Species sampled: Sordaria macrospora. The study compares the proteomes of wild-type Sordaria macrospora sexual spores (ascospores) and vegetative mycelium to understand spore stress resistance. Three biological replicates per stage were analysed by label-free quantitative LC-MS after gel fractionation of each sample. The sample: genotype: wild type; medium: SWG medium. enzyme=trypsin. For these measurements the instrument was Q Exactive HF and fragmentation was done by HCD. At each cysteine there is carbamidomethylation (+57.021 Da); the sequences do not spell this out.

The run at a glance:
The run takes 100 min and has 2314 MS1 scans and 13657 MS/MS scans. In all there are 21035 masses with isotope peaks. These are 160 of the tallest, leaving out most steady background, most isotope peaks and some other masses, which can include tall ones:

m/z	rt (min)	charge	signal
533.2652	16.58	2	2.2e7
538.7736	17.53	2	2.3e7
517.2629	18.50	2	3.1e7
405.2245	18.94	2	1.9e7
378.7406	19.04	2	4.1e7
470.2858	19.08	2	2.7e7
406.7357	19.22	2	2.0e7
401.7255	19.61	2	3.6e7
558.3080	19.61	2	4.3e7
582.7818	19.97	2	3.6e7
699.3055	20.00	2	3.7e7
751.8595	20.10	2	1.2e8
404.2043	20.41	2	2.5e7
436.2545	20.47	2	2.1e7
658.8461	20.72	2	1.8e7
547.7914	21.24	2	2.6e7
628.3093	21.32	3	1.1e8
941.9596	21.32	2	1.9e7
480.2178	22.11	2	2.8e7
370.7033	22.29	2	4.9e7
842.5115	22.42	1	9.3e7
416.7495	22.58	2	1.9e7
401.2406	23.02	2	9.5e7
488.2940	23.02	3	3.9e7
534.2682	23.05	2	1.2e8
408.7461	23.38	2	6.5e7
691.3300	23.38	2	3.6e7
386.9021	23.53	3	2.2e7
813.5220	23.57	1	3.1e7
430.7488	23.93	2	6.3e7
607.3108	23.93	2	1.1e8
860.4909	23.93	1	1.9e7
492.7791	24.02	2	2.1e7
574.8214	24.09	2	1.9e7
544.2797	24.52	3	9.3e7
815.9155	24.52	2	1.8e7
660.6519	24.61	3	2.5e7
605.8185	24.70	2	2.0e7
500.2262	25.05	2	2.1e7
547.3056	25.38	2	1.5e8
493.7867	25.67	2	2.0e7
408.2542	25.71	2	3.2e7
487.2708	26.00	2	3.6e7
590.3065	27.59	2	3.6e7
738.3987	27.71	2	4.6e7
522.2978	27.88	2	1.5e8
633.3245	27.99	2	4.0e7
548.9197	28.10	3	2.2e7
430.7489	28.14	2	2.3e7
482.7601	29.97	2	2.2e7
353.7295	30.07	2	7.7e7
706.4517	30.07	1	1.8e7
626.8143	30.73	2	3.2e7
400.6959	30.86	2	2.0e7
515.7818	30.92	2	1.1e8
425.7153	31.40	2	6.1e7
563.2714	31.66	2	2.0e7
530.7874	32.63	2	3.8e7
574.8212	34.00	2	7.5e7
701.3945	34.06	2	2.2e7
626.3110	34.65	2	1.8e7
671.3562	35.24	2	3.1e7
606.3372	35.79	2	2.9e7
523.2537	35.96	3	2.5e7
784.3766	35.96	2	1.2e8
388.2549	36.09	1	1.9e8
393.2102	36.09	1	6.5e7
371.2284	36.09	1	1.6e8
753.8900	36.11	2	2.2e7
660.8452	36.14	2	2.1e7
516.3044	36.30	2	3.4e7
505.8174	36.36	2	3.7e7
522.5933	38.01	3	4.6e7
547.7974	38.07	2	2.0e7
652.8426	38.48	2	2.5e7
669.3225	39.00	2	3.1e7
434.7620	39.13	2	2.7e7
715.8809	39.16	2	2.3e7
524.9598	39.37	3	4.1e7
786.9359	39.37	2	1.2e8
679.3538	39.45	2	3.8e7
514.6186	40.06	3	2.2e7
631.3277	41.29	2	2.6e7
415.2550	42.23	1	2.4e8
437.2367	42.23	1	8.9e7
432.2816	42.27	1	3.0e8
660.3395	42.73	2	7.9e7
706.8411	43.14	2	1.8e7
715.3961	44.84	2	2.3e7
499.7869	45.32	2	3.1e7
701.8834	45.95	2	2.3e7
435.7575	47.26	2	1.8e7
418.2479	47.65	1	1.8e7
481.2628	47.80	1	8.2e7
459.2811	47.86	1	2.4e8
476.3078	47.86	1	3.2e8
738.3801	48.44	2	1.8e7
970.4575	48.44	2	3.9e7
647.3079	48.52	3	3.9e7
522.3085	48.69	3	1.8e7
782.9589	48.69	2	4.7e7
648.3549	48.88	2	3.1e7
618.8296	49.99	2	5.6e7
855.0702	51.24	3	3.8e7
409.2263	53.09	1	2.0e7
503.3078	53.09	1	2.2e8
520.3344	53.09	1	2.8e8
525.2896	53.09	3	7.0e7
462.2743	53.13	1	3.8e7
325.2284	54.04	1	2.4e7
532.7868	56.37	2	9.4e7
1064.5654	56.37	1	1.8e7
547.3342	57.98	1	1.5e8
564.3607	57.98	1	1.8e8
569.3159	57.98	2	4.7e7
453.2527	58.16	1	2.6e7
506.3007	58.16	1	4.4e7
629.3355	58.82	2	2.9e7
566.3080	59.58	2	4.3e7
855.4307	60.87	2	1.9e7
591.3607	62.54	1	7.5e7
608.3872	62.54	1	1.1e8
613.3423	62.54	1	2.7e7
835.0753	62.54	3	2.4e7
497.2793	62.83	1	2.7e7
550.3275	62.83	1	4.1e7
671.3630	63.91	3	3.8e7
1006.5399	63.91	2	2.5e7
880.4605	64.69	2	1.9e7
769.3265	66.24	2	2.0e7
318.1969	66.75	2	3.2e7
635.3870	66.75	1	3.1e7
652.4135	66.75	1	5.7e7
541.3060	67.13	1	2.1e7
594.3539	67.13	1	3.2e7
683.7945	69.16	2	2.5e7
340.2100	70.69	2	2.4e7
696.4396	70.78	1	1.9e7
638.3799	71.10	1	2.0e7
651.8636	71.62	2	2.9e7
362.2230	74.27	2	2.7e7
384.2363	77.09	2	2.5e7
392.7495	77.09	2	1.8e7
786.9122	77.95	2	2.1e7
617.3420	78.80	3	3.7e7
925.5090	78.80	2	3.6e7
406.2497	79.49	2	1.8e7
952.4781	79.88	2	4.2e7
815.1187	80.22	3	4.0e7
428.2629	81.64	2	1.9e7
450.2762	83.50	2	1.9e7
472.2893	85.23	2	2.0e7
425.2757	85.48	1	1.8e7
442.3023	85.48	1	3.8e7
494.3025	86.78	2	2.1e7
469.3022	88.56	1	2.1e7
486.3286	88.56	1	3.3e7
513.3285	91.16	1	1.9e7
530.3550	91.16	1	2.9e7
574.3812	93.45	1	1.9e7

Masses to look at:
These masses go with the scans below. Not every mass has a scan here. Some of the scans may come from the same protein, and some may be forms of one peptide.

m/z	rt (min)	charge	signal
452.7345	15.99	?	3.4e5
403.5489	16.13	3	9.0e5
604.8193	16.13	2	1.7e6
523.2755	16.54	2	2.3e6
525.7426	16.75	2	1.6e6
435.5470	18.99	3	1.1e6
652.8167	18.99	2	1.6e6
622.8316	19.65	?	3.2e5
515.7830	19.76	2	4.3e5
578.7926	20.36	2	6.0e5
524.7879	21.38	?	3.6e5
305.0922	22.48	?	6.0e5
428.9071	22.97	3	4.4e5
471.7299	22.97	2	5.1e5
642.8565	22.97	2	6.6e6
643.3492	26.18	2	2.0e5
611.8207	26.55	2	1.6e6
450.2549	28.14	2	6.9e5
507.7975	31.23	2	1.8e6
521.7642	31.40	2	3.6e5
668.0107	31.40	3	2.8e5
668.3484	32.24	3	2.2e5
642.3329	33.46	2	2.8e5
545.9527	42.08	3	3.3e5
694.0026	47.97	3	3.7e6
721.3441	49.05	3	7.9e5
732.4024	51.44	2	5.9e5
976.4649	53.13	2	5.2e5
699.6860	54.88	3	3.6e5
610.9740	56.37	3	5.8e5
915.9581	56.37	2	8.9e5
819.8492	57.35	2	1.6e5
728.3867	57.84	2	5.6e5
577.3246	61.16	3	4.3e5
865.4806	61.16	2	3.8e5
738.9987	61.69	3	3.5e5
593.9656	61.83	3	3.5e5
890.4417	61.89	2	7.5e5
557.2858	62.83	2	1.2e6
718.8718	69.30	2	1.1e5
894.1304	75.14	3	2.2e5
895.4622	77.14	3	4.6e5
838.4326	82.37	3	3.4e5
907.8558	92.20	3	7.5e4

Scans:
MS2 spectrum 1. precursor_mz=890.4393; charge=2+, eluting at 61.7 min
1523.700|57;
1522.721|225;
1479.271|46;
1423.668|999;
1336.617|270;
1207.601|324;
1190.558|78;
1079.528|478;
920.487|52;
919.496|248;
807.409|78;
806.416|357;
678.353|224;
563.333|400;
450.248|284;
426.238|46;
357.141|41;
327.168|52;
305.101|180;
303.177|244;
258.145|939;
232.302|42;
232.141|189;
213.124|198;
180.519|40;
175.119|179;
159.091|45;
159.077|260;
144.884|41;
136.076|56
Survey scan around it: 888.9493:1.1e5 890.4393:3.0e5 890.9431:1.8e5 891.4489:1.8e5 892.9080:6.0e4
Explained peaks: 159.077: b2 | 175.119: y1 | 232.141: y2 | 258.145: b3 | 303.177: y3 | 426.238: b5-H2O | 450.248: y4 | 563.333: y5 | 678.353: y6 | 806.416: y7 | 919.496: y8 | 1079.528: y9 | 1190.558: y10-NH3 | 1207.601: y10 | 1336.617: y11 | 1423.668: y12 | 1522.721: y13
Proposed peptide: TGVVSEQCIQDLFAGR
Estimated confidence: 0.99
Protein: Glucose-methanol-choline oxidoreductase N-terminal domain-containing protein (SMACR_03818, A0A8S8ZLY7)

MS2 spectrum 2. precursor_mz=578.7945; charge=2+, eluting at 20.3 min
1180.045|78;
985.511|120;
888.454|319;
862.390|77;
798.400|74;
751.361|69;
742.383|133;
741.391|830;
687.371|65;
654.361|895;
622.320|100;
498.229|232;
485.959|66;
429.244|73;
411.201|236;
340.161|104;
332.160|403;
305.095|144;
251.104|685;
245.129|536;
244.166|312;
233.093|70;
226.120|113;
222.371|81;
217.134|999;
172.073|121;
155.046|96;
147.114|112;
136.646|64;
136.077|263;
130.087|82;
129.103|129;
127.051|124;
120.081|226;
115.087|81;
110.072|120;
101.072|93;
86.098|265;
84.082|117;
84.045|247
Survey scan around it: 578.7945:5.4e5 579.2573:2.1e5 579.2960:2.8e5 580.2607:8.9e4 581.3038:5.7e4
Explained peaks: 84.045: Imm-Q-NH3 | 84.082: Imm-K-NH3 | 101.072: Imm-Q | 120.081: Imm-F | 129.103: y1-H2O | 130.087: y1-NH3 | 147.114: y1 | 155.046: b2-NH3 | 172.073: b2 | 244.166: y2 | 332.160: int PFS | 340.161: int PQN | 411.201: int PQNA | 429.244: y4 | 654.361: y6 | 741.391: y7 | 888.454: y8 | 985.511: y9
Proposed peptide: GNPFSPQNAPK
Estimated confidence: 0.99
Protein: FAD-binding domain-containing protein (SMACR_05072, A0A8S8ZVL4)

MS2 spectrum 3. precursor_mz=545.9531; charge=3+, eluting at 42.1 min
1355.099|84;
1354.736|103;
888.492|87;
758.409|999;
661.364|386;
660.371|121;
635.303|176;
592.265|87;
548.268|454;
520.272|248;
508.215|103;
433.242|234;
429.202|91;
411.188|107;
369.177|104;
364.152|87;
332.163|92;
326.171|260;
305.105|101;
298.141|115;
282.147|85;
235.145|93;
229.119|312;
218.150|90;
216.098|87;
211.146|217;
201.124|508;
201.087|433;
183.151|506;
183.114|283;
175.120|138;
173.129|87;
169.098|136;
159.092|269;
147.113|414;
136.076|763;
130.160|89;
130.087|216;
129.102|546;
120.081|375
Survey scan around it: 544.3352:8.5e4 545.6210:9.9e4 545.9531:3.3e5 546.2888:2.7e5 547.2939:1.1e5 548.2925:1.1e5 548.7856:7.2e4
Explained peaks: 129.102: y1-H2O | 130.087: y1-NH3 | 136.076: Imm-Y | 147.113: y1 | 183.151: int PL-CO | 201.087: int AE | 201.124: a2 | 211.146: int PL | 216.098: int SQ | 218.150: y2 | 229.119: b2 | 282.147: b3-H2O | 326.171: int PLD | 364.152: int AEY | 411.188: b4-H2O | 429.202: b4 | 433.242: y4 | 548.268: y5 | 592.265: b5 | 661.364: y6 | 758.409: y7
Proposed peptide: EVAEYVSVPLDSQAK at M+1
Estimated confidence: 0.99
Protein: FAD-binding domain-containing protein (SMACR_05072, A0A8S8ZVL4)

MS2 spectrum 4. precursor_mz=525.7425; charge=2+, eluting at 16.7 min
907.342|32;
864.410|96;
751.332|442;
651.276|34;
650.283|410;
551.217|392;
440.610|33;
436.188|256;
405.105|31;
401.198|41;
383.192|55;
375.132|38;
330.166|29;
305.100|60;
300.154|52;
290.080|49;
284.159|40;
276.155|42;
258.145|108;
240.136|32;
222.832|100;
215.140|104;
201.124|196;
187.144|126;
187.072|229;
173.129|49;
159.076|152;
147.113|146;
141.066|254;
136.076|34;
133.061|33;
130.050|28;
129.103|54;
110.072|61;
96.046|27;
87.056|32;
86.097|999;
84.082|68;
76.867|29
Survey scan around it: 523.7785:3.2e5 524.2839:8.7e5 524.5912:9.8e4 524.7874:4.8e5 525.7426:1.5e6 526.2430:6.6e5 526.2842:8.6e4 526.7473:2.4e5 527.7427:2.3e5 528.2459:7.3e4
Explained peaks: 84.082: Imm-K-NH3 | 86.097: Imm-L/I | 129.103: y1-H2O | 147.113: y1 | 159.076: a2 | 173.129: int TV-CO | 187.072: b2 | 187.144: int LT-CO | 201.124: int TV | 215.140: int LT | 258.145: y2-H2O | 276.155: y2 | 290.080: int CE | 300.154: b3 | 330.166: int DLT | 375.132: int VDC | 383.192: b4-H2O | 401.198: b4 | 405.105: int DCE | 436.188: y3 | 551.217: y4 | 650.283: y5 | 751.332: y6 | 864.410: y7
Proposed peptide: ADLTVDCEK
Estimated confidence: 0.99
Protein: Sulfate adenylyltransferase (MET3, A0A8S8ZFK8)

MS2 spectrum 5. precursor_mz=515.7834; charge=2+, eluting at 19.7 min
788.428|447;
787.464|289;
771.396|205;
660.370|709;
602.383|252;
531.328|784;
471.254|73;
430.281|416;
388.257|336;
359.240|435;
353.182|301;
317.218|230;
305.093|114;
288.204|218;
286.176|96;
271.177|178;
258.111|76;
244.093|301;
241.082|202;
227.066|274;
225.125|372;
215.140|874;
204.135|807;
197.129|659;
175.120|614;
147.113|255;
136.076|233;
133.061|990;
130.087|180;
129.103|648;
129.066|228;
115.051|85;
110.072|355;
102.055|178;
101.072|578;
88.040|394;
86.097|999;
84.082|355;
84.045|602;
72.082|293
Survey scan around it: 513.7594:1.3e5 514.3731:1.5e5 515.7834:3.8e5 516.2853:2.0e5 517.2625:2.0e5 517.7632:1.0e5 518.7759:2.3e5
Explained peaks: 84.045: Imm-Q-NH3 | 84.082: Imm-K-NH3 | 86.097: Imm-L/I | 88.040: a1 | 101.072: Imm-Q | 129.103: y1-H2O | 130.087: y1-NH3 | 147.113: y1 | 204.135: y2 | 227.066: b2-NH3 | 244.093: b2 | 286.176: int TIA | 317.218: y3 | 388.257: y4 | 602.383: y6 | 787.464: y8
Proposed peptide: DQGQTIAIGK
Estimated confidence: 0.98
Protein: Elongation factor 1-alpha (SMACR_03426, A0A8S8ZCE2)

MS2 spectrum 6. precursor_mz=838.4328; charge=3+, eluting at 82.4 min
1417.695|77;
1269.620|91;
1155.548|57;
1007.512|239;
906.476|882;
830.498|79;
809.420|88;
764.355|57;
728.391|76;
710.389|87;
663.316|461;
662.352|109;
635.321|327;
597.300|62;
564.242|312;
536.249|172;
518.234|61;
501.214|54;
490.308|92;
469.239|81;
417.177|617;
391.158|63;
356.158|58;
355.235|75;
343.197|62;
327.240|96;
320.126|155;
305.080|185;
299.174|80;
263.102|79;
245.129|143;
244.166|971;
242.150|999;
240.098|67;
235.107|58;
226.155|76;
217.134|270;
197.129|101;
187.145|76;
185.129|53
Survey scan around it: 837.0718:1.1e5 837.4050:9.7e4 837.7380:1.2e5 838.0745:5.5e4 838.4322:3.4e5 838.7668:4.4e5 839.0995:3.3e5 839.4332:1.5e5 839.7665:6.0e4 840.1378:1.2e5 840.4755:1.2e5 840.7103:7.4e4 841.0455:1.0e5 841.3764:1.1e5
Explained peaks: 185.129: int IA | 197.129: int VP | 217.134: int PF-CO | 226.155: y2-H2O | 235.107: int FD-CO | 242.150: b3 | 244.166: y2 | 245.129: int PF | 263.102: int FD | 320.126: int FGD | 327.240: a4 | 343.197: int TLQ | 355.235: b4 | 417.177: int PFGD | 490.308: y4 | 662.352: y6 | 663.316: int PFGDFV | 710.389: b9-H2O | 728.391: b9 | 764.355: y13-NH3 2+ | 809.420: y7 | 906.476: y8 | 1007.512: y9 | 1269.620: y11
Proposed peptide: GIAIGSGATLQQFDFTPFGDFVPK
Estimated confidence: 0.90
Protein: FAD-binding domain-containing protein (SMACR_05072, A0A8S8ZVL4)

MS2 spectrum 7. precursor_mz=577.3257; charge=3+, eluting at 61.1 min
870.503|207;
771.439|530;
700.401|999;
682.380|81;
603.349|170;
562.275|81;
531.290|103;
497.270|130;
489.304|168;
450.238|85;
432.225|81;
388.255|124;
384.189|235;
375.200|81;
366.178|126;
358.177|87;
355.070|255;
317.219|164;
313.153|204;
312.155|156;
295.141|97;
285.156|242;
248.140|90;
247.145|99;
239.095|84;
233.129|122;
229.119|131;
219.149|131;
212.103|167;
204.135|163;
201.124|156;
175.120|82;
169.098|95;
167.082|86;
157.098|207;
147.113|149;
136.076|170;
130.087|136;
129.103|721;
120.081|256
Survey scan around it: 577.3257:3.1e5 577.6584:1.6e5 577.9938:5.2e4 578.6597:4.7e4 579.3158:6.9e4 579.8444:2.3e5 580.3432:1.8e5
Explained peaks: 120.081: Imm-F | 129.103: a2 | 130.087: y1-NH3 | 147.113: y1 | 157.098: b2 | 169.098: int AP | 201.124: int SL | 204.135: y2 | 212.103: int PN | 219.149: int FV-CO | 229.119: int VE | 247.145: int FV | 285.156: b3 | 295.141: int PNT-H2O | 313.153: int PNT | 317.219: y3 | 375.200: int VQF | 384.189: int APNT | 388.255: y4 | 432.225: b4 | 489.304: y5 | 497.270: int PNTAL | 531.290: b5 | 603.349: y6 | 700.401: y7 | 771.439: y8 | 870.503: y9
Proposed peptide: GVQFVESLVAPNTALGK
Estimated confidence: 0.99
Protein: Glucose-methanol-choline oxidoreductase N-terminal domain-containing protein (SMACR_03818, A0A8S8ZLY7)

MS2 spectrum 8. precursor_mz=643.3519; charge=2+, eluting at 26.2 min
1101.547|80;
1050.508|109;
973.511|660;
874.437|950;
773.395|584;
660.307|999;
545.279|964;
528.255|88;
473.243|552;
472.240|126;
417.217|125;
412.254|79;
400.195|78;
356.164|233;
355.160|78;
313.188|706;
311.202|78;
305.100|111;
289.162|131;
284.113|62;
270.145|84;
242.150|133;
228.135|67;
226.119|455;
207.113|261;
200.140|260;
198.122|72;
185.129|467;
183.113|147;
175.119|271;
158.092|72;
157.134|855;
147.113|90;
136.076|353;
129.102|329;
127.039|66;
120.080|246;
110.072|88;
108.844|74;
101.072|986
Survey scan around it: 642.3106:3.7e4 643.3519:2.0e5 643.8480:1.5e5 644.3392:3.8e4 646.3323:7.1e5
Explained peaks: 101.072: Imm-Q | 157.134: a2 | 158.092: y1-NH3 | 175.119: y1 | 185.129: b2 | 200.140: int QV-CO | 228.135: int QV | 242.150: int LQ | 289.162: y3 | 313.188: b3 | 400.195: y4-NH3 | 412.254: b4 | 417.217: y4 | 528.255: y5-NH3 | 545.279: y5 | 660.307: y6 | 773.395: y7 | 874.437: y8 | 973.511: y9
Proposed peptide: ALQVTLN(deam)QQGGR
Estimated confidence: 0.99
Protein: Sulfate adenylyltransferase (MET3, A0A8S8ZFK8)

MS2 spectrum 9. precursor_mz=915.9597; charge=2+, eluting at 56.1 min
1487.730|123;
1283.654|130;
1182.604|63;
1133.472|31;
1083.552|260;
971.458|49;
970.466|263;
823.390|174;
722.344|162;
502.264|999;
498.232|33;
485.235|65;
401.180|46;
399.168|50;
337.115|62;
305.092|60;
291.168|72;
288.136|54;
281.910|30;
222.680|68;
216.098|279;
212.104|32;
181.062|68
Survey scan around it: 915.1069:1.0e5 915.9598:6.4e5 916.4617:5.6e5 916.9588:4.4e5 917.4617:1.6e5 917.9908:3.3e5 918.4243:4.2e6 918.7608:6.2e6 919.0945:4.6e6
Explained peaks: 212.104: int PN | 216.098: b2 | 291.168: y3 | 401.180: b4 | 485.235: y5-NH3 | 502.264: y5 | 722.344: y7 | 823.390: y8 | 970.466: y9 | 1083.552: y10 | 1182.604: y11 | 1283.654: y12 | 1487.730: y14
Proposed peptide: SQQGFTVLFTGYPNSGK
Estimated confidence: 0.99
Protein: Sulfate adenylyltransferase (MET3, A0A8S8ZFK8)

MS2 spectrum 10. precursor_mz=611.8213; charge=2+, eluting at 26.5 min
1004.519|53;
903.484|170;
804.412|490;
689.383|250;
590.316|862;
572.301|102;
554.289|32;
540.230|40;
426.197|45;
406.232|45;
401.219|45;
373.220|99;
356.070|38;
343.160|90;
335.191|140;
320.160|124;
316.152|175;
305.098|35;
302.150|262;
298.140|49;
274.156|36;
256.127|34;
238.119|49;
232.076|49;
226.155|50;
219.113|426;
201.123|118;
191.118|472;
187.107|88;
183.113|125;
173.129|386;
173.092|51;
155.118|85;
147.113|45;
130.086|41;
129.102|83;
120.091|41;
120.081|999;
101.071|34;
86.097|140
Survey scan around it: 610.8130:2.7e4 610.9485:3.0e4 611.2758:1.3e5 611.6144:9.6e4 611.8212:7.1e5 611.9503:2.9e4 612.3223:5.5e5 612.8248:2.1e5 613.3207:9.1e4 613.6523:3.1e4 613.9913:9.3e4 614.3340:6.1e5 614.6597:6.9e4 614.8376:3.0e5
Explained peaks: 120.081: Imm-F | 129.102: y1-H2O | 130.086: y1-NH3 | 147.113: y1 | 173.092: int AT | 173.129: int TV-CO | 183.113: int TV-H2O | 191.118: a2 | 201.123: int TV | 219.113: b2 | 298.140: int TVD-H2O | 302.150: b3-H2O | 316.152: int TVD | 320.160: b3 | 335.191: y3 | 343.160: int PSAS | 401.219: b4-H2O | 406.232: y4 | 572.301: y6-H2O | 590.316: y6 | 689.383: y7 | 804.412: y8 | 903.484: y9 | 1004.519: y10
Proposed peptide: FATVDVPSASTK
Estimated confidence: 0.99
Protein: Glucose-methanol-choline oxidoreductase N-terminal domain-containing protein (SMACR_03818, A0A8S8ZLY7)

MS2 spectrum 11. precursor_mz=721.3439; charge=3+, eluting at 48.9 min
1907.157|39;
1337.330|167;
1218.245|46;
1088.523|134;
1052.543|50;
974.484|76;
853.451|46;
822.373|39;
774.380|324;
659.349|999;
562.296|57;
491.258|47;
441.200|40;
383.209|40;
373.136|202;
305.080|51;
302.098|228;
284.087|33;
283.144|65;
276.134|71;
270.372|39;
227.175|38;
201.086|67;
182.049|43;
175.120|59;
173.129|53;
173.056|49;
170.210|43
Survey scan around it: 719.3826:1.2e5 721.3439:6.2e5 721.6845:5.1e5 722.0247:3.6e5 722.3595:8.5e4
Explained peaks: 173.056: b2 | 175.120: y1 | 201.086: int EA | 276.134: int FQ | 284.087: b3-H2O | 302.098: b3 | 373.136: b4 | 491.258: y4 | 562.296: y5 | 659.349: y6 | 774.380: y7 | 974.484: y9 | 1088.523: y10
Proposed peptide: DGEALGAFQNANSIDPATNTR
Estimated confidence: 0.99
Protein: Glucose-methanol-choline oxidoreductase N-terminal domain-containing protein (SMACR_03818, A0A8S8ZLY7)

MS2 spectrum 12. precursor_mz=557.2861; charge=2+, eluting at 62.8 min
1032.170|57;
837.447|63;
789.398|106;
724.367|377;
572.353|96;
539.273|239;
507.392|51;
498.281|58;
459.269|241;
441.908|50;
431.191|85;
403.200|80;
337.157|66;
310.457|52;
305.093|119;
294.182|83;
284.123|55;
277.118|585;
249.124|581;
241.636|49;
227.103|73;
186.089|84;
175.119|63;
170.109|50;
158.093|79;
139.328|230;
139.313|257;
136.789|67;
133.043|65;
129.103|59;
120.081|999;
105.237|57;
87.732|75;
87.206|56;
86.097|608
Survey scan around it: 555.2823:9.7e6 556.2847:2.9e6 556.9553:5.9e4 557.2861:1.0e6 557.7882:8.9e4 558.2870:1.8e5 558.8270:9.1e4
Explained peaks: 86.097: Imm-L/I | 120.081: Imm-F | 129.103: y1-H2O | 227.103: int PE | 249.124: a2 | 277.118: b2 | 284.123: int PEG | 294.182: y2 | 431.191: int PEGF | 498.281: y4 | 724.367: y6 | 837.447: y7
Proposed peptide: FELPEGFFK
Estimated confidence: 0.98
Protein: FAD-binding domain-containing protein (SMACR_05072, A0A8S8ZVL4)

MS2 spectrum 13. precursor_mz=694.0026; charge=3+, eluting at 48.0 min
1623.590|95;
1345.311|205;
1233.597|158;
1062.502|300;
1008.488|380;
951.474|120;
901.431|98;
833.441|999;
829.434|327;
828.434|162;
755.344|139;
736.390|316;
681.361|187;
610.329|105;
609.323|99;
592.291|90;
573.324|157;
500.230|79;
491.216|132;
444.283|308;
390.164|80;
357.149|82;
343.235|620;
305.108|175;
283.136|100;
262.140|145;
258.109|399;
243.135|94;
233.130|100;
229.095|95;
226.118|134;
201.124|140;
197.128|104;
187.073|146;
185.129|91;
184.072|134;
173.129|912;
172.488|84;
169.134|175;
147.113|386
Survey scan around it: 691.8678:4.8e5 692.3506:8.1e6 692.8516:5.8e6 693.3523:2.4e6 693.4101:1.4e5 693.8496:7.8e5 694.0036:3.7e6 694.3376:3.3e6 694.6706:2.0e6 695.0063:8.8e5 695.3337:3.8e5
Explained peaks: 147.113: y1 | 169.134: int PV-CO | 187.073: int GE | 197.128: int PV | 243.135: int EI | 258.109: b3 | 343.235: y3 | 390.164: int PYE | 444.283: y4 | 491.216: int PYET | 573.324: y5 | 736.390: y6 | 833.441: y7 | 1062.502: y9
Proposed peptide: AGEIENFTGVNDPYETPVK
Estimated confidence: 0.99
Protein: Sulfate adenylyltransferase (MET3, A0A8S8ZFK8)

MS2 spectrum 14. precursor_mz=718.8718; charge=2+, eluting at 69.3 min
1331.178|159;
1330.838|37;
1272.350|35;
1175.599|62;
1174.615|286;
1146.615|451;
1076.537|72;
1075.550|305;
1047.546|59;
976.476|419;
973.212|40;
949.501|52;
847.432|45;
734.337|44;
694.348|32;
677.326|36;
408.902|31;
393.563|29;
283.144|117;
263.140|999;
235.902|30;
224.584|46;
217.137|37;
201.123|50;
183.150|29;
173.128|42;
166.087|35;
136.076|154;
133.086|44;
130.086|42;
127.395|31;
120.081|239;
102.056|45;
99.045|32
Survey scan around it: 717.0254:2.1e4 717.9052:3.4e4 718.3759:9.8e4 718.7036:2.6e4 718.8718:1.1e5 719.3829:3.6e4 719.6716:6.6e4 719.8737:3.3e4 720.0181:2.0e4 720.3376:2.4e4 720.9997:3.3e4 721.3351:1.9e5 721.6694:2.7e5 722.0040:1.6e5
Explained peaks: 102.056: Imm-E | 120.081: Imm-F | 136.076: Imm-Y | 166.087: y1 | 263.140: y2 | 677.326: b5 | 847.432: b7 | 976.476: b8 | 1047.546: a9 | 1075.550: b9 | 1146.615: a10 | 1174.615: b10
Proposed peptide: YRDELGIEVVPF
Estimated confidence: 0.99
Protein: Sulfate adenylyltransferase (MET3, A0A8S8ZFK8)

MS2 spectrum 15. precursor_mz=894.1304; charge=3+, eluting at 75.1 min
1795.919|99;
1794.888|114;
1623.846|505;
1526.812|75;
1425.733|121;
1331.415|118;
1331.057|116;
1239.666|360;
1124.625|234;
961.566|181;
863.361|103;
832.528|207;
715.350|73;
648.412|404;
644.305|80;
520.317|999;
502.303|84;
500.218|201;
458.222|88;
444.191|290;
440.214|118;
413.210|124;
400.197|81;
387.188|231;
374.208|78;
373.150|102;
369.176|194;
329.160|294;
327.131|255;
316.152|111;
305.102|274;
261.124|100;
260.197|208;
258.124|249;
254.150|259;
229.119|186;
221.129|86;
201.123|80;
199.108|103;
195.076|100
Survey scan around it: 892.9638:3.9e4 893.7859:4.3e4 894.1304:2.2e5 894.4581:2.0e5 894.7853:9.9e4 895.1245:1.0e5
Explained peaks: 199.108: int PT | 201.123: int SI | 229.119: int ID | 254.150: b3-H2O | 258.124: int AW | 260.197: y2 | 261.124: int PY | 316.152: int SID | 329.160: int AWA | 369.176: b4-H2O | 373.150: int DAW | 374.208: int PYL | 387.188: b4 | 400.197: int AWAA | 440.214: b5-H2O | 444.191: int DAWA | 458.222: b5 | 500.218: int PTWD | 502.303: y4-H2O | 520.317: y4 | 644.305: b6 | 648.412: y5 | 715.350: b7 | 832.528: y7 | 961.566: y8 | 1124.625: y9 | 1239.666: y10 | 1425.733: y11 | 1526.812: y12 | 1623.846: y13 | 1794.888: y15
Proposed peptide: ASIDAWAAVGNPTWDYEALKPYLK at M+1
Estimated confidence: 0.95
Protein: Glucose-methanol-choline oxidoreductase N-terminal domain-containing protein (SMACR_03818, A0A8S8ZLY7)

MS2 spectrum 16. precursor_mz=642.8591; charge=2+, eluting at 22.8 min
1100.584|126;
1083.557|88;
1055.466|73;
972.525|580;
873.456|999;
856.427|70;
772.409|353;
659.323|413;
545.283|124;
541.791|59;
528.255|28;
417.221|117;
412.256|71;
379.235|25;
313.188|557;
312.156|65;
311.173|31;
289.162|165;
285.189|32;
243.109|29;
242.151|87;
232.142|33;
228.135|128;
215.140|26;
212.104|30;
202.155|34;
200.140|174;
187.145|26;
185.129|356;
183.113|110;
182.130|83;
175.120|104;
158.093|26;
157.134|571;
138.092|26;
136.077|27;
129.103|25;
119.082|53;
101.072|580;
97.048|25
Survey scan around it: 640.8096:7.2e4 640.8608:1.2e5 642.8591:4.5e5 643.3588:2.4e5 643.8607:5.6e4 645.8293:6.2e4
Compared with scan 8, this peptide measures about 0.99 Da lighter. Shared peaks include that scan's b2, b3, b4, y1, y3, y4 and y5. Moved by the same mass: scan 8's y6 to 659.323, y7 to 772.409, y8 to 873.456, y9 to 972.525.
Explained peaks: 101.072: Imm-Q | 157.134: a2 | 158.093: y1-NH3 | 175.120: y1 | 185.129: b2 | 187.145: int TL-CO | 200.140: int QV-CO | 215.140: int TL | 228.135: int QV | 232.142: y2 | 242.151: int LQ | 243.109: int NQ | 285.189: a3 | 289.162: y3 | 313.188: b3 | 412.256: b4 | 417.221: y4 | 528.255: y5-NH3 | 541.791: y10-H2O 2+ | 545.283: y5 | 659.323: y6 | 772.409: y7 | 856.427: y8-NH3 | 873.456: y8 | 972.525: y9 | 1083.557: y10-NH3 | 1100.584: y10
Proposed peptide: ALQVTLNQQGGR
Estimated confidence: 0.99
Protein: Sulfate adenylyltransferase (MET3, A0A8S8ZFK8)

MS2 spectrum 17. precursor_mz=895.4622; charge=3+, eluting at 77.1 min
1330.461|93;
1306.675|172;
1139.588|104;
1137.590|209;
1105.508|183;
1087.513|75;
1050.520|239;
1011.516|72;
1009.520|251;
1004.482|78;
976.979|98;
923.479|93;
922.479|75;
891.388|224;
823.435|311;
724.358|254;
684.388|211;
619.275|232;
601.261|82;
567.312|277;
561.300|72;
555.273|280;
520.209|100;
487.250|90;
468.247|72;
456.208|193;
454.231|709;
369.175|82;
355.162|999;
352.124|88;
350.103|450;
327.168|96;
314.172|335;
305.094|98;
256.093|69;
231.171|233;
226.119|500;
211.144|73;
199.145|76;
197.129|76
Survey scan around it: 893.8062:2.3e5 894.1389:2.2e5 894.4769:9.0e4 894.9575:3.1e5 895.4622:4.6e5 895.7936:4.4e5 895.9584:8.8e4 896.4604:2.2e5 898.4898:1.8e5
Explained peaks: 199.145: b2 | 314.172: b3 | 454.231: b5-H2O | 561.300: y5 | 567.312: b6-H2O | 724.358: y6 | 823.435: y7 | 976.979: y18 2+ | 1009.520: y9 | 1050.520: y19 2+ | 1137.590: y10
Proposed peptide: VVDASIFPVEPSGNIQSVVYSVAER plus a sodium ion in place of a proton (+21.982 Da), site not determined
Estimated confidence: 0.40
Protein: Glucose-methanol-choline oxidoreductase N-terminal domain-containing protein (SMACR_03818, A0A8S8ZLY7), if the peptide is right

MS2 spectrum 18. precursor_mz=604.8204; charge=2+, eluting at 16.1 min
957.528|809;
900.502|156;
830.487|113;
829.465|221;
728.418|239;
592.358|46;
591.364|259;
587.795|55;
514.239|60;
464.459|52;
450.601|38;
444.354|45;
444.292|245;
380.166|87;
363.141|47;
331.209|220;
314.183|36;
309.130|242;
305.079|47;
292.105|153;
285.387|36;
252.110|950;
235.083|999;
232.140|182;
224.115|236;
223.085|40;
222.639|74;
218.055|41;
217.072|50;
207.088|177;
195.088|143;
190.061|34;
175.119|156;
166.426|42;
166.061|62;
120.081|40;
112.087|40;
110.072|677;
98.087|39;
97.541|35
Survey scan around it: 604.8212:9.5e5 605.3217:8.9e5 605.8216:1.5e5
Explained peaks: 110.072: Imm-H | 112.087: Imm-R-NH3 | 120.081: Imm-F | 175.119: y1 | 195.088: int HG | 224.115: a2 | 232.140: y2 | 235.083: b2-NH3 | 252.110: b2 | 292.105: b3-NH3 | 309.130: b3 | 314.183: y3-NH3 | 331.209: y3 | 363.141: b4-NH3 | 380.166: b4 | 444.292: y4 | 591.364: y5 | 728.418: y6 | 829.465: y7 | 900.502: y8 | 957.528: y9
Proposed peptide: NHGATHFIVGR
Estimated confidence: 0.99
Protein: Sulfate adenylyltransferase (MET3, A0A8S8ZFK8)

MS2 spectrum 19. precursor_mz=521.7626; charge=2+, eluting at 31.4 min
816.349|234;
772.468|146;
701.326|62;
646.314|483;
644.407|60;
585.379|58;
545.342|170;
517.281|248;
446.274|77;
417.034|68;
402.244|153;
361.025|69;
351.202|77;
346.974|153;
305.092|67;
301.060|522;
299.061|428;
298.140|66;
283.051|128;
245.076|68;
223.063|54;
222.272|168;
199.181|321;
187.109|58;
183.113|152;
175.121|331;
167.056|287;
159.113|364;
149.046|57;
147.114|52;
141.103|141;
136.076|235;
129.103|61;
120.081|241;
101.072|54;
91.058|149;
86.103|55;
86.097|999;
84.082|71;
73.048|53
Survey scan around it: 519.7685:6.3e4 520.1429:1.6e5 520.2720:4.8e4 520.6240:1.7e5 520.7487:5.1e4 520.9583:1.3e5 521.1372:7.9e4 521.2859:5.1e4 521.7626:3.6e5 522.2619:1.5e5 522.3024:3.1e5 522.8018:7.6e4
Explained peaks: 101.072: Imm-Q | 175.121: y1 | 183.113: a2 | 298.140: b3 | 402.244: y3 | 517.281: y4 | 646.314: y5
Proposed peptide: (pyro)-QVSVEDVQR
Estimated confidence: 0.99
Protein: RuvB-like helicase (SMACR_04189, A0A8S8ZG98)

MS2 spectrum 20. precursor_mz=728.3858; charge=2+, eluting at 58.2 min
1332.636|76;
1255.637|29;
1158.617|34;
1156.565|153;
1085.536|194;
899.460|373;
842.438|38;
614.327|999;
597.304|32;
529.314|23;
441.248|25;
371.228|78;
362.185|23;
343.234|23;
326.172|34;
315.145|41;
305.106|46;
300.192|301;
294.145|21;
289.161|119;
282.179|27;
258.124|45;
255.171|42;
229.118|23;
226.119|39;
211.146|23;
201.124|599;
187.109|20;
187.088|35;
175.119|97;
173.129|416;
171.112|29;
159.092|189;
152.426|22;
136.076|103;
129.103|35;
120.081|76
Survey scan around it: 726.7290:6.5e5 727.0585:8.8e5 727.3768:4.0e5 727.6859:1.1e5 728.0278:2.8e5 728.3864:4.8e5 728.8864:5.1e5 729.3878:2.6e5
Explained peaks: 159.092: Imm-W | 171.112: int VA | 173.129: a2 | 175.119: y1 | 201.124: b2 | 229.118: int LD | 258.124: int AW | 282.179: b3-H2O | 289.161: y2 | 300.192: b3 | 315.145: int AWG | 326.172: int LDP | 343.234: a4 | 371.228: b4 | 597.304: y5-NH3 | 614.327: b6 | 842.438: b8 | 899.460: y8 | 1085.536: y9 | 1156.565: y10 | 1255.637: y11
Proposed peptide: SLVAWGLDPVENR
Estimated confidence: 0.99
Protein: FAD-binding domain-containing protein (SMACR_05072, A0A8S8ZVL4)

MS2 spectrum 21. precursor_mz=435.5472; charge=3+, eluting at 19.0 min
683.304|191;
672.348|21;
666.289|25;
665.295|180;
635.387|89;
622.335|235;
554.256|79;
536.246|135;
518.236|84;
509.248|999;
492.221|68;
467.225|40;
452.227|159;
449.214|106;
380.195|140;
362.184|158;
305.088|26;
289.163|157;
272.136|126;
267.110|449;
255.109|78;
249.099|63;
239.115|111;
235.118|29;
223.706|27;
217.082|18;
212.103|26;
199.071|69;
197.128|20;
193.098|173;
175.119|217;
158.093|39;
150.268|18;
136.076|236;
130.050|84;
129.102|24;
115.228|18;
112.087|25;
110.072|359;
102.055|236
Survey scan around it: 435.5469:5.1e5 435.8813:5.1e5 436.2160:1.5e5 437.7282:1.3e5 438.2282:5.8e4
Explained peaks: 102.055: Imm-E | 110.072: Imm-H | 112.087: Imm-R-NH3 | 136.076: Imm-Y | 158.093: y1-NH3 | 175.119: y1 | 199.071: int SE-H2O | 217.082: int SE | 239.115: a2 | 249.099: b2-H2O | 267.110: b2 | 272.136: y2-NH3 | 289.163: y2 | 362.184: b3-H2O | 380.195: b3 | 449.214: b4-H2O | 452.227: y3 | 467.225: b4 | 492.221: y4-NH3 | 509.248: y4 | 536.246: b5-H2O | 554.256: b5 | 622.335: y5 | 665.295: b6-H2O | 683.304: b6
Proposed peptide: HELSSELGYNR
Estimated confidence: 0.99
Protein: Sulfate adenylyltransferase (MET3, A0A8S8ZFK8)

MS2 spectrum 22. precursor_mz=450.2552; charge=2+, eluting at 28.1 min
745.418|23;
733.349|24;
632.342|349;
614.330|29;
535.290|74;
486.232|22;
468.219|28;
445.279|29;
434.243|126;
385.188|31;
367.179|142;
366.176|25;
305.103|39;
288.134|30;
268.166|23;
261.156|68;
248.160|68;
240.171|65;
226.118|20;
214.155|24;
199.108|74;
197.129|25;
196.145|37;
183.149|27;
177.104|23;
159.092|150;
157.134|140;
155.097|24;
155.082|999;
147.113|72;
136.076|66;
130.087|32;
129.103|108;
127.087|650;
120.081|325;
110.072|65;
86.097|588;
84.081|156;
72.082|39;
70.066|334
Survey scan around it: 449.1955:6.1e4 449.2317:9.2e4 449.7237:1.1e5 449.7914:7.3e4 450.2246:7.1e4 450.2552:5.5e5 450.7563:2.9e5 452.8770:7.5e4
Explained peaks: 70.066: Imm-P | 84.081: Imm-K-NH3 | 86.097: Imm-L/I | 127.087: a2 | 129.103: y1-H2O | 130.087: y1-NH3 | 147.113: y1 | 155.082: b2 | 159.092: Imm-W | 199.108: int PT | 240.171: a3 | 248.160: y2 | 268.166: b3 | 288.134: int TW | 367.179: int PTW-H2O | 385.188: int PTW | 434.243: y3 | 486.232: int PTWT | 535.290: y4 | 614.330: y5-H2O | 632.342: y5 | 745.418: y6
Proposed peptide: GPIPTWTK
Estimated confidence: 0.99
Protein: FAD-binding domain-containing protein (SMACR_05072, A0A8S8ZVL4)

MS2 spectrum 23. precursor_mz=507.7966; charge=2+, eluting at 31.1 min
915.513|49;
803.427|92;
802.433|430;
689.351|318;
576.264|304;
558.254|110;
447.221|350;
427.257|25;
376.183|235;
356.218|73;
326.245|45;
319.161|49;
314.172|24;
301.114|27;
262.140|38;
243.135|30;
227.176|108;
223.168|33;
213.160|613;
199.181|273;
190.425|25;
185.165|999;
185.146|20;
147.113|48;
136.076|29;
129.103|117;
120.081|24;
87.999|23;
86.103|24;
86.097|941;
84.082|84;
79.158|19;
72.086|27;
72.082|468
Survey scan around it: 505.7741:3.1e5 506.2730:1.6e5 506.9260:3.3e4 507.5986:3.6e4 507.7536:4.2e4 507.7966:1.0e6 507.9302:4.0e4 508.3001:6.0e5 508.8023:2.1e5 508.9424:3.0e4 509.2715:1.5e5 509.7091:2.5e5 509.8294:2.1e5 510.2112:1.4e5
Explained peaks: 72.082: Imm-V | 84.082: Imm-K-NH3 | 86.097: Imm-L/I | 129.103: y1-H2O | 147.113: y1 | 185.165: a2 | 199.181: int LL-CO | 213.160: b2 | 227.176: int LL | 243.135: int LE | 262.140: y2 | 301.114: int AGGD | 314.172: int LEA | 319.161: y3 | 326.245: b3 | 356.218: int LLE | 376.183: y4 | 427.257: int LLEA | 447.221: y5 | 558.254: y6-H2O | 576.264: y6 | 689.351: y7 | 802.433: y8 | 915.513: y9
Proposed peptide: VLLLEAGGDK
Estimated confidence: 0.99
Protein: Glucose-methanol-choline oxidoreductase N-terminal domain-containing protein (SMACR_03818, A0A8S8ZLY7)

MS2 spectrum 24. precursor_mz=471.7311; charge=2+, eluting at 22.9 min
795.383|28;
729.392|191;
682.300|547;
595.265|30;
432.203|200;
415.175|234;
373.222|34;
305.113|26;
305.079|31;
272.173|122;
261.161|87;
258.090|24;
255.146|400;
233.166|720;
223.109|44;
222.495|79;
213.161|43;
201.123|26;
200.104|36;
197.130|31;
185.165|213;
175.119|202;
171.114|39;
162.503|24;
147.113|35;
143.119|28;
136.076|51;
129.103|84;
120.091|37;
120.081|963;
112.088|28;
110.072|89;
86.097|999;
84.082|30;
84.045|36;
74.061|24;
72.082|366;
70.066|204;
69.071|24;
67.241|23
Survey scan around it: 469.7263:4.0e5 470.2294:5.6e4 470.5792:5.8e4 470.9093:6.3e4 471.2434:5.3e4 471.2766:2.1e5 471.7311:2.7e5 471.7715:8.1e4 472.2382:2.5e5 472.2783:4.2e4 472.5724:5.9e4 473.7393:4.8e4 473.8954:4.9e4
Explained peaks: 70.066: Imm-P | 86.097: Imm-L/I | 112.088: Imm-R-NH3 | 120.081: Imm-F | 136.076: Imm-Y | 175.119: y1 | 201.123: int IS | 233.166: a2 | 258.090: int PC | 261.161: b2 | 415.175: y3-NH3 | 432.203: y3 | 595.265: y4 | 682.300: y5 | 795.383: y6
Proposed peptide: FISYPCR
Estimated confidence: 0.98
Protein: FAD-binding domain-containing protein (SMACR_05072, A0A8S8ZVL4)

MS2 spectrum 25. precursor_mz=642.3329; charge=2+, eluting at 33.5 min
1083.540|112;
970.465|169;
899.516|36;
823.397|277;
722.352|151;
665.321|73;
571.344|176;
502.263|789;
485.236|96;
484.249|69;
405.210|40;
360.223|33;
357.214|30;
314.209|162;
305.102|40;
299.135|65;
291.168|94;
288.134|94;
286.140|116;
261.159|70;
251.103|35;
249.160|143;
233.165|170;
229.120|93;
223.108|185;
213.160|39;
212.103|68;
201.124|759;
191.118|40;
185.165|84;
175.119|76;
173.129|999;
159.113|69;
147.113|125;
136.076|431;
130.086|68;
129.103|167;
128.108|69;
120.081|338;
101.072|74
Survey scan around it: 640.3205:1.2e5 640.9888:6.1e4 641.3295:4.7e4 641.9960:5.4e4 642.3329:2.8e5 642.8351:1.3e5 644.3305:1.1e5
Relative to scan 9, the neutral mass is about 547.25 Da lighter. Shared peaks include that scan's y3, y5, y7, y8, y9 and y10.
Explained peaks: 120.081: Imm-F | 129.103: y1-H2O | 130.086: y1-NH3 | 136.076: Imm-Y | 147.113: y1 | 173.129: a2 | 185.165: int VL-CO | 201.124: b2 | 212.103: int PN | 213.160: int VL | 233.165: int LF-CO | 261.159: int LF | 291.168: y3 | 299.135: int PNS | 314.209: b3 | 405.210: y4 | 484.249: y5-H2O | 485.236: y5-NH3 | 502.263: y5 | 665.321: y6 | 722.352: y7 | 823.397: y8 | 970.465: y9 | 1083.540: y10
Proposed peptide: TVLFTGYPNSGK
Estimated confidence: 0.99
Protein: Sulfate adenylyltransferase (MET3, A0A8S8ZFK8)

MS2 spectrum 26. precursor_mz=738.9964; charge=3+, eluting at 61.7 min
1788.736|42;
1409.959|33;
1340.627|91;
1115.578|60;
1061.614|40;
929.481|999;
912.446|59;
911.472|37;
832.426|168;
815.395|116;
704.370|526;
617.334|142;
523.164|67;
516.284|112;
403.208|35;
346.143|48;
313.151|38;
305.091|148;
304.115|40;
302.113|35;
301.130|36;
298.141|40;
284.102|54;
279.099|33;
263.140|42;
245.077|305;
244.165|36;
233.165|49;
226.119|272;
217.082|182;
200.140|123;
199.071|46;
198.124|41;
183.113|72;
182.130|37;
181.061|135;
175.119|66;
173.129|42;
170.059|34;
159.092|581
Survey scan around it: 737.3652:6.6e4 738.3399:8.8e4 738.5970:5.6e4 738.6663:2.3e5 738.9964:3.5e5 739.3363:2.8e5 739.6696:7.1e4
Explained peaks: 159.092: Imm-W | 175.119: y1 | 198.124: int PQ-CO | 217.082: a2 | 226.119: int PQ | 245.077: b2 | 279.099: int YD | 301.130: int WN | 302.113: int DW | 313.151: int PQS | 403.208: y3 | 516.284: y4 | 523.164: b4 | 617.334: y5 | 704.370: y6 | 815.395: y7-NH3 | 832.426: y7 | 911.472: y8-H2O | 912.446: y8-NH3 | 929.481: y8 | 1115.578: y10
Proposed peptide: DEYDWNFESVPQSTLNNR at M+1
Estimated confidence: 0.70
Next best: DEYDWN(deam)FESVPQSTLNNR (0.30)
Deamidation and a 13C precursor both add about 1 Da.
Protein: Glucose-methanol-choline oxidoreductase N-terminal domain-containing protein (SMACR_03818, A0A8S8ZLY7)

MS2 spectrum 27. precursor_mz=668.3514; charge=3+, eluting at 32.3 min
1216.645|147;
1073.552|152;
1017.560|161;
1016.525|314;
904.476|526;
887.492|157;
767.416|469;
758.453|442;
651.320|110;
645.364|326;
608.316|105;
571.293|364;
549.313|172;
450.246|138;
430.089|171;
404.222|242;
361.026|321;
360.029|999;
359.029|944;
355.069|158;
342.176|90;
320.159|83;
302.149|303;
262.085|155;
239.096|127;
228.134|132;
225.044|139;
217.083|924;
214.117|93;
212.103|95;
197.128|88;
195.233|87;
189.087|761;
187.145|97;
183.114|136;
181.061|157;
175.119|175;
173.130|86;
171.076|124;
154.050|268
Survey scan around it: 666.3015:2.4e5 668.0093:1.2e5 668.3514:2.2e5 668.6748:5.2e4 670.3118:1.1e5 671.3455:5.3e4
Explained peaks: 175.119: y1 | 189.087: a2 | 217.083: b2 | 228.134: int VGA | 342.176: int LNN | 571.293: y5 | 651.320: y6-NH3 | 767.416: y7 | 904.476: y8 | 1017.560: y9 | 1216.645: y12
Proposed peptide: SELNNEVGAAIHVPPNANR at M+1
Estimated confidence: 0.80
Protein: FAD-binding domain-containing protein (SMACR_05072, A0A8S8ZVL4), if the peptide is right

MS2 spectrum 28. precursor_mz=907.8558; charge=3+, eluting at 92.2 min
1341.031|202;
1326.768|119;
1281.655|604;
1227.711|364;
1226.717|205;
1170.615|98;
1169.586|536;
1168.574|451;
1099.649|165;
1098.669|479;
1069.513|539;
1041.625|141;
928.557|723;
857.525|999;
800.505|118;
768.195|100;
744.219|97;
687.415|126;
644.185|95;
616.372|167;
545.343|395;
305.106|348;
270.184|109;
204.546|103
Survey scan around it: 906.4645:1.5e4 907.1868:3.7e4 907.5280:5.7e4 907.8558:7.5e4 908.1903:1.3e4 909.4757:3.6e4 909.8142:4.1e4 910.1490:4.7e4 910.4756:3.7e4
Explained peaks: 545.343: y5 | 616.372: y6 | 687.415: y7 | 800.505: y8 | 857.525: y9 | 928.557: y10 | 1041.625: y11 | 1069.513: b10 | 1098.669: y12 | 1168.574: b11 | 1169.586: b11 M+1 | 1226.717: y14 | 1227.711: y14 M+1 | 1281.655: b12
Proposed peptide: PALTQDQSLDVIIVGAGIAGLAAGISLR at M+2
Estimated confidence: 0.90
Protein: FAD-binding domain-containing protein (SMACR_05072, A0A8S8ZVL4)

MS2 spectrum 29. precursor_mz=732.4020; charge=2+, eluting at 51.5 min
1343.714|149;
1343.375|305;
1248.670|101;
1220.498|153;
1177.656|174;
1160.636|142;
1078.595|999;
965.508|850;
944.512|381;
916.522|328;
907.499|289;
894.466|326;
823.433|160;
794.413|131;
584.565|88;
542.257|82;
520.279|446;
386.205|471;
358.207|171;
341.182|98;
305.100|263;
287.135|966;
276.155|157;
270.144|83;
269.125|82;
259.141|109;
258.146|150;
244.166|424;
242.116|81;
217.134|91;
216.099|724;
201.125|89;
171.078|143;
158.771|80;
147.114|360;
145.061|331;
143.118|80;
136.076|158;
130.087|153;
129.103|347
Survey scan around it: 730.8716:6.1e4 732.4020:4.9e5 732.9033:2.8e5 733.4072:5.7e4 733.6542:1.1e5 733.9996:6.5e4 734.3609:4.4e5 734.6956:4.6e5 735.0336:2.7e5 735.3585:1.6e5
Explained peaks: no ion series assigned
Proposed peptide: none found

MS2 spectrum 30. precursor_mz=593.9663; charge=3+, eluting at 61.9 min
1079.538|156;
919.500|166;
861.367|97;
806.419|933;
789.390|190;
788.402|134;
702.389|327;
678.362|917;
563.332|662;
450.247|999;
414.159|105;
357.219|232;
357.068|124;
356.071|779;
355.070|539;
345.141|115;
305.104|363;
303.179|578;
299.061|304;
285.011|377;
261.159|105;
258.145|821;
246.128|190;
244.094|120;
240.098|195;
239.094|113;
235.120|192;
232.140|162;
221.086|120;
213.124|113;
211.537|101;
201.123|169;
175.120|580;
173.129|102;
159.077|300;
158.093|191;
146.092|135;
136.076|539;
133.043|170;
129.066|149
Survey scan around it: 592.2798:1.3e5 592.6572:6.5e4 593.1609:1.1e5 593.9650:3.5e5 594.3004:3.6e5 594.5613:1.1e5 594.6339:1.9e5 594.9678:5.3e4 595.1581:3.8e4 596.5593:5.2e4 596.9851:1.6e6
The same neutral mass as scan 1, in a different charge state and at about the same time. Recurring here: that scan's y2, y3, y4, y5, y6, y7, y8 and y9.
Explained peaks: 129.066: int AG | 133.043: Imm-C(cam) | 158.093: y1-NH3 | 159.077: b2 | 175.120: y1 | 232.140: y2 | 244.094: int QD | 258.145: b3 | 261.159: int LF | 303.179: y3 | 345.141: int SEQ | 357.219: b4 | 450.247: y4 | 563.332: y5 | 678.362: y6 | 788.402: y7-H2O | 789.390: y7-NH3 | 806.419: y7 | 861.367: b8 | 919.500: y8 | 1079.538: y9
Proposed peptide: TGVVSEQCIQDLFAGR
Estimated confidence: 0.99
Protein: Glucose-methanol-choline oxidoreductase N-terminal domain-containing protein (SMACR_03818, A0A8S8ZLY7)

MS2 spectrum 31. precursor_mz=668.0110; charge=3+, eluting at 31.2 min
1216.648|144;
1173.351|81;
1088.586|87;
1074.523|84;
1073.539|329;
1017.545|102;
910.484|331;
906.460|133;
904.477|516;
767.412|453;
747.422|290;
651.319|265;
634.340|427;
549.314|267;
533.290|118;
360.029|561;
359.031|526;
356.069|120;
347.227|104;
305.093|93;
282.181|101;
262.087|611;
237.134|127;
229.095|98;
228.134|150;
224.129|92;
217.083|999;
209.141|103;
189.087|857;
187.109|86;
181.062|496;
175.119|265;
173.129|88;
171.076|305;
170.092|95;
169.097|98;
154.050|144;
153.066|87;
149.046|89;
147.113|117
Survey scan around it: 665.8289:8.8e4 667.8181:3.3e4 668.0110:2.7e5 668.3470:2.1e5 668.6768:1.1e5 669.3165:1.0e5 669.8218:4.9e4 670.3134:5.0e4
Explained peaks: 175.119: y1 | 189.087: a2 | 217.083: b2 | 228.134: int VGA | 651.319: y6-NH3 | 767.412: y7 | 904.477: y8 | 1017.545: y9 | 1088.586: y10 | 1216.648: y12
Proposed peptide: SELNNEVGAAIHVPPNANR
Estimated confidence: 0.90
Protein: FAD-binding domain-containing protein (SMACR_05072, A0A8S8ZVL4)

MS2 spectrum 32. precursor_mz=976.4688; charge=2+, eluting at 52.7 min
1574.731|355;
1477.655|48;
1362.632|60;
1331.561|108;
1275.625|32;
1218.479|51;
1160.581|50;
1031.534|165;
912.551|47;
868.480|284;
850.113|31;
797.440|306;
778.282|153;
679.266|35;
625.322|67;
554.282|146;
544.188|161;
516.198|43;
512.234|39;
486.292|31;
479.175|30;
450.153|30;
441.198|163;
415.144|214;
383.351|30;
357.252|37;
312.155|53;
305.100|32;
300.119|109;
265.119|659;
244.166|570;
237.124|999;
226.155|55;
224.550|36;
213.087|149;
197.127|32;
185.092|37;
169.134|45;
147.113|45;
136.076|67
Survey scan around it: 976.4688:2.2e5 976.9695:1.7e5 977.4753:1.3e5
Explained peaks: 136.076: Imm-Y | 147.113: y1 | 169.134: int PV-CO | 185.092: int PD-CO | 197.127: int PV | 213.087: int PD | 226.155: y2-H2O | 237.124: a2 | 244.166: y2 | 265.119: b2 | 300.119: int PDS | 312.155: int PVD | 357.252: y3 | 415.144: int PDSD | 441.198: int PVDE | 479.175: int DEYA | 486.292: y4 | 544.188: int PDSDE | 554.282: int PVDEI | 797.440: y7 | 868.480: y8 | 1031.534: y9 | 1160.581: y10 | 1275.625: y11 | 1362.632: y12 | 1477.655: y13 | 1574.731: y14
Proposed peptide: TYLPDSDEYAPVDEIPK
Estimated confidence: 0.99
Protein: Sulfate adenylyltransferase (MET3, A0A8S8ZFK8)

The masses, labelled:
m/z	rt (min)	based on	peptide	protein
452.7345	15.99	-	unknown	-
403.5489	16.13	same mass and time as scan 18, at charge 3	NHGATHFIVGR	MET3
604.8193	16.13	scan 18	NHGATHFIVGR	MET3
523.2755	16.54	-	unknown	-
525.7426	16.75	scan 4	ADLTVDCEK	MET3
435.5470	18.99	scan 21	HELSSELGYNR	MET3
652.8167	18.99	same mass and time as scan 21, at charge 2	HELSSELGYNR	MET3
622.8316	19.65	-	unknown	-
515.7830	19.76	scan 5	DQGQTIAIGK	Elongation factor 1-alpha (A0A8S8ZCE2)
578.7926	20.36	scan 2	GNPFSPQNAPK	FAD-binding domain-containing protein (A0A8S8ZVL4)
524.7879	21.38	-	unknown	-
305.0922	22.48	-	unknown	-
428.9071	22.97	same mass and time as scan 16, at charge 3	ALQVTLNQQGGR	MET3
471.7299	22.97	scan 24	FISYPCR	FAD-binding domain-containing protein (A0A8S8ZVL4)
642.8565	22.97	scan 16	ALQVTLNQQGGR	MET3
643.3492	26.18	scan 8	ALQVTLN(deam)QQGGR	MET3
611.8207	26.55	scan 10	FATVDVPSASTK	Glucose-methanol-choline oxidoreductase N-terminal domain-containing protein (A0A8S8ZLY7)
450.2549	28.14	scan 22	GPIPTWTK	FAD-binding domain-containing protein (A0A8S8ZVL4)
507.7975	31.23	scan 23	VLLLEAGGDK	Glucose-methanol-choline oxidoreductase N-terminal domain-containing protein (A0A8S8ZLY7)
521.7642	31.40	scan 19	(pyro)-QVSVEDVQR	RuvB-like helicase (A0A8S8ZG98)
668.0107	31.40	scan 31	SELNNEVGAAIHVPPNANR	FAD-binding domain-containing protein (A0A8S8ZVL4)
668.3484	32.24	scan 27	SELNNEVGAAIHVPPNANR at M+1 (uncertain)	FAD-binding domain-containing protein (A0A8S8ZVL4), if the peptide is right
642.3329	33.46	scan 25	TVLFTGYPNSGK	MET3
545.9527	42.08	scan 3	EVAEYVSVPLDSQAK at M+1	FAD-binding domain-containing protein (A0A8S8ZVL4)
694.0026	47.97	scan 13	AGEIENFTGVNDPYETPVK	MET3
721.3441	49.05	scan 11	DGEALGAFQNANSIDPATNTR	Glucose-methanol-choline oxidoreductase N-terminal domain-containing protein (A0A8S8ZLY7)
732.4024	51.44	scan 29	unknown	-
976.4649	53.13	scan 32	TYLPDSDEYAPVDEIPK	MET3
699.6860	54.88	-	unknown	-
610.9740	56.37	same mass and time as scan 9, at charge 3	SQQGFTVLFTGYPNSGK	MET3
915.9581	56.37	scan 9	SQQGFTVLFTGYPNSGK	MET3
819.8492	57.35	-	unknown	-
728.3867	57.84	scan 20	SLVAWGLDPVENR	FAD-binding domain-containing protein (A0A8S8ZVL4)
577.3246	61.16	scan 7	GVQFVESLVAPNTALGK	Glucose-methanol-choline oxidoreductase N-terminal domain-containing protein (A0A8S8ZLY7)
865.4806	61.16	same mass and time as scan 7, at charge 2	GVQFVESLVAPNTALGK	Glucose-methanol-choline oxidoreductase N-terminal domain-containing protein (A0A8S8ZLY7)
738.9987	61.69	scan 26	DEYDWNFESVPQSTLNNR at M+1 (uncertain)	Glucose-methanol-choline oxidoreductase N-terminal domain-containing protein (A0A8S8ZLY7)
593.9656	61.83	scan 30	TGVVSEQCIQDLFAGR	Glucose-methanol-choline oxidoreductase N-terminal domain-containing protein (A0A8S8ZLY7)
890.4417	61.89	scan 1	TGVVSEQCIQDLFAGR	Glucose-methanol-choline oxidoreductase N-terminal domain-containing protein (A0A8S8ZLY7)
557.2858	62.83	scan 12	FELPEGFFK	FAD-binding domain-containing protein (A0A8S8ZVL4)
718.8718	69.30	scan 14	YRDELGIEVVPF	MET3
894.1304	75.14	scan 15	ASIDAWAAVGNPTWDYEALKPYLK at M+1	Glucose-methanol-choline oxidoreductase N-terminal domain-containing protein (A0A8S8ZLY7)
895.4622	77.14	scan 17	VVDASIFPVEPSGNIQSVVYSVAER with a sodium ion in place of a proton (+21.982 Da) (unlocalised) (only a guess)	Glucose-methanol-choline oxidoreductase N-terminal domain-containing protein (A0A8S8ZLY7), if the peptide is right
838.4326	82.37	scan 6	GIAIGSGATLQQFDFTPFGDFVPK	FAD-binding domain-containing protein (A0A8S8ZVL4)
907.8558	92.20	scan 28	PALTQDQSLDVIIVGAGIAGLAAGISLR at M+2	FAD-binding domain-containing protein (A0A8S8ZVL4)

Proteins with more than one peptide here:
- Scans 1, 7, 10, 11, 15, 23, 26 and 30: 7 peptides of Glucose-methanol-choline oxidoreductase N-terminal domain-containing protein (SMACR_03818, A0A8S8ZLY7). These scans cover residues 53-62, 81-98, 125-148, 150-161, 212-232, 393-408 and 506-522 of its 623 residues. Scan 17 may belong here too.
- Scans 2, 3, 6, 12, 20, 22, 24, 28 and 31: 9 peptides of FAD-binding domain-containing protein (SMACR_05072, A0A8S8ZVL4). These scans cover residues 2-29, 41-72, 78-101, 235-241, 304-311, 389-403 and 429-448 of its 450 residues. Scan 27 may belong here too.
- Scans 4, 8, 9, 13, 14, 16, 18, 21, 25 and 32: 9 peptides of Sulfate adenylyltransferase (MET3, A0A8S8ZFK8). These scans cover residues 282-292, 319-330, 334-350, 393-409, 415-426, 438-448 and 523-550 of its 573 residues.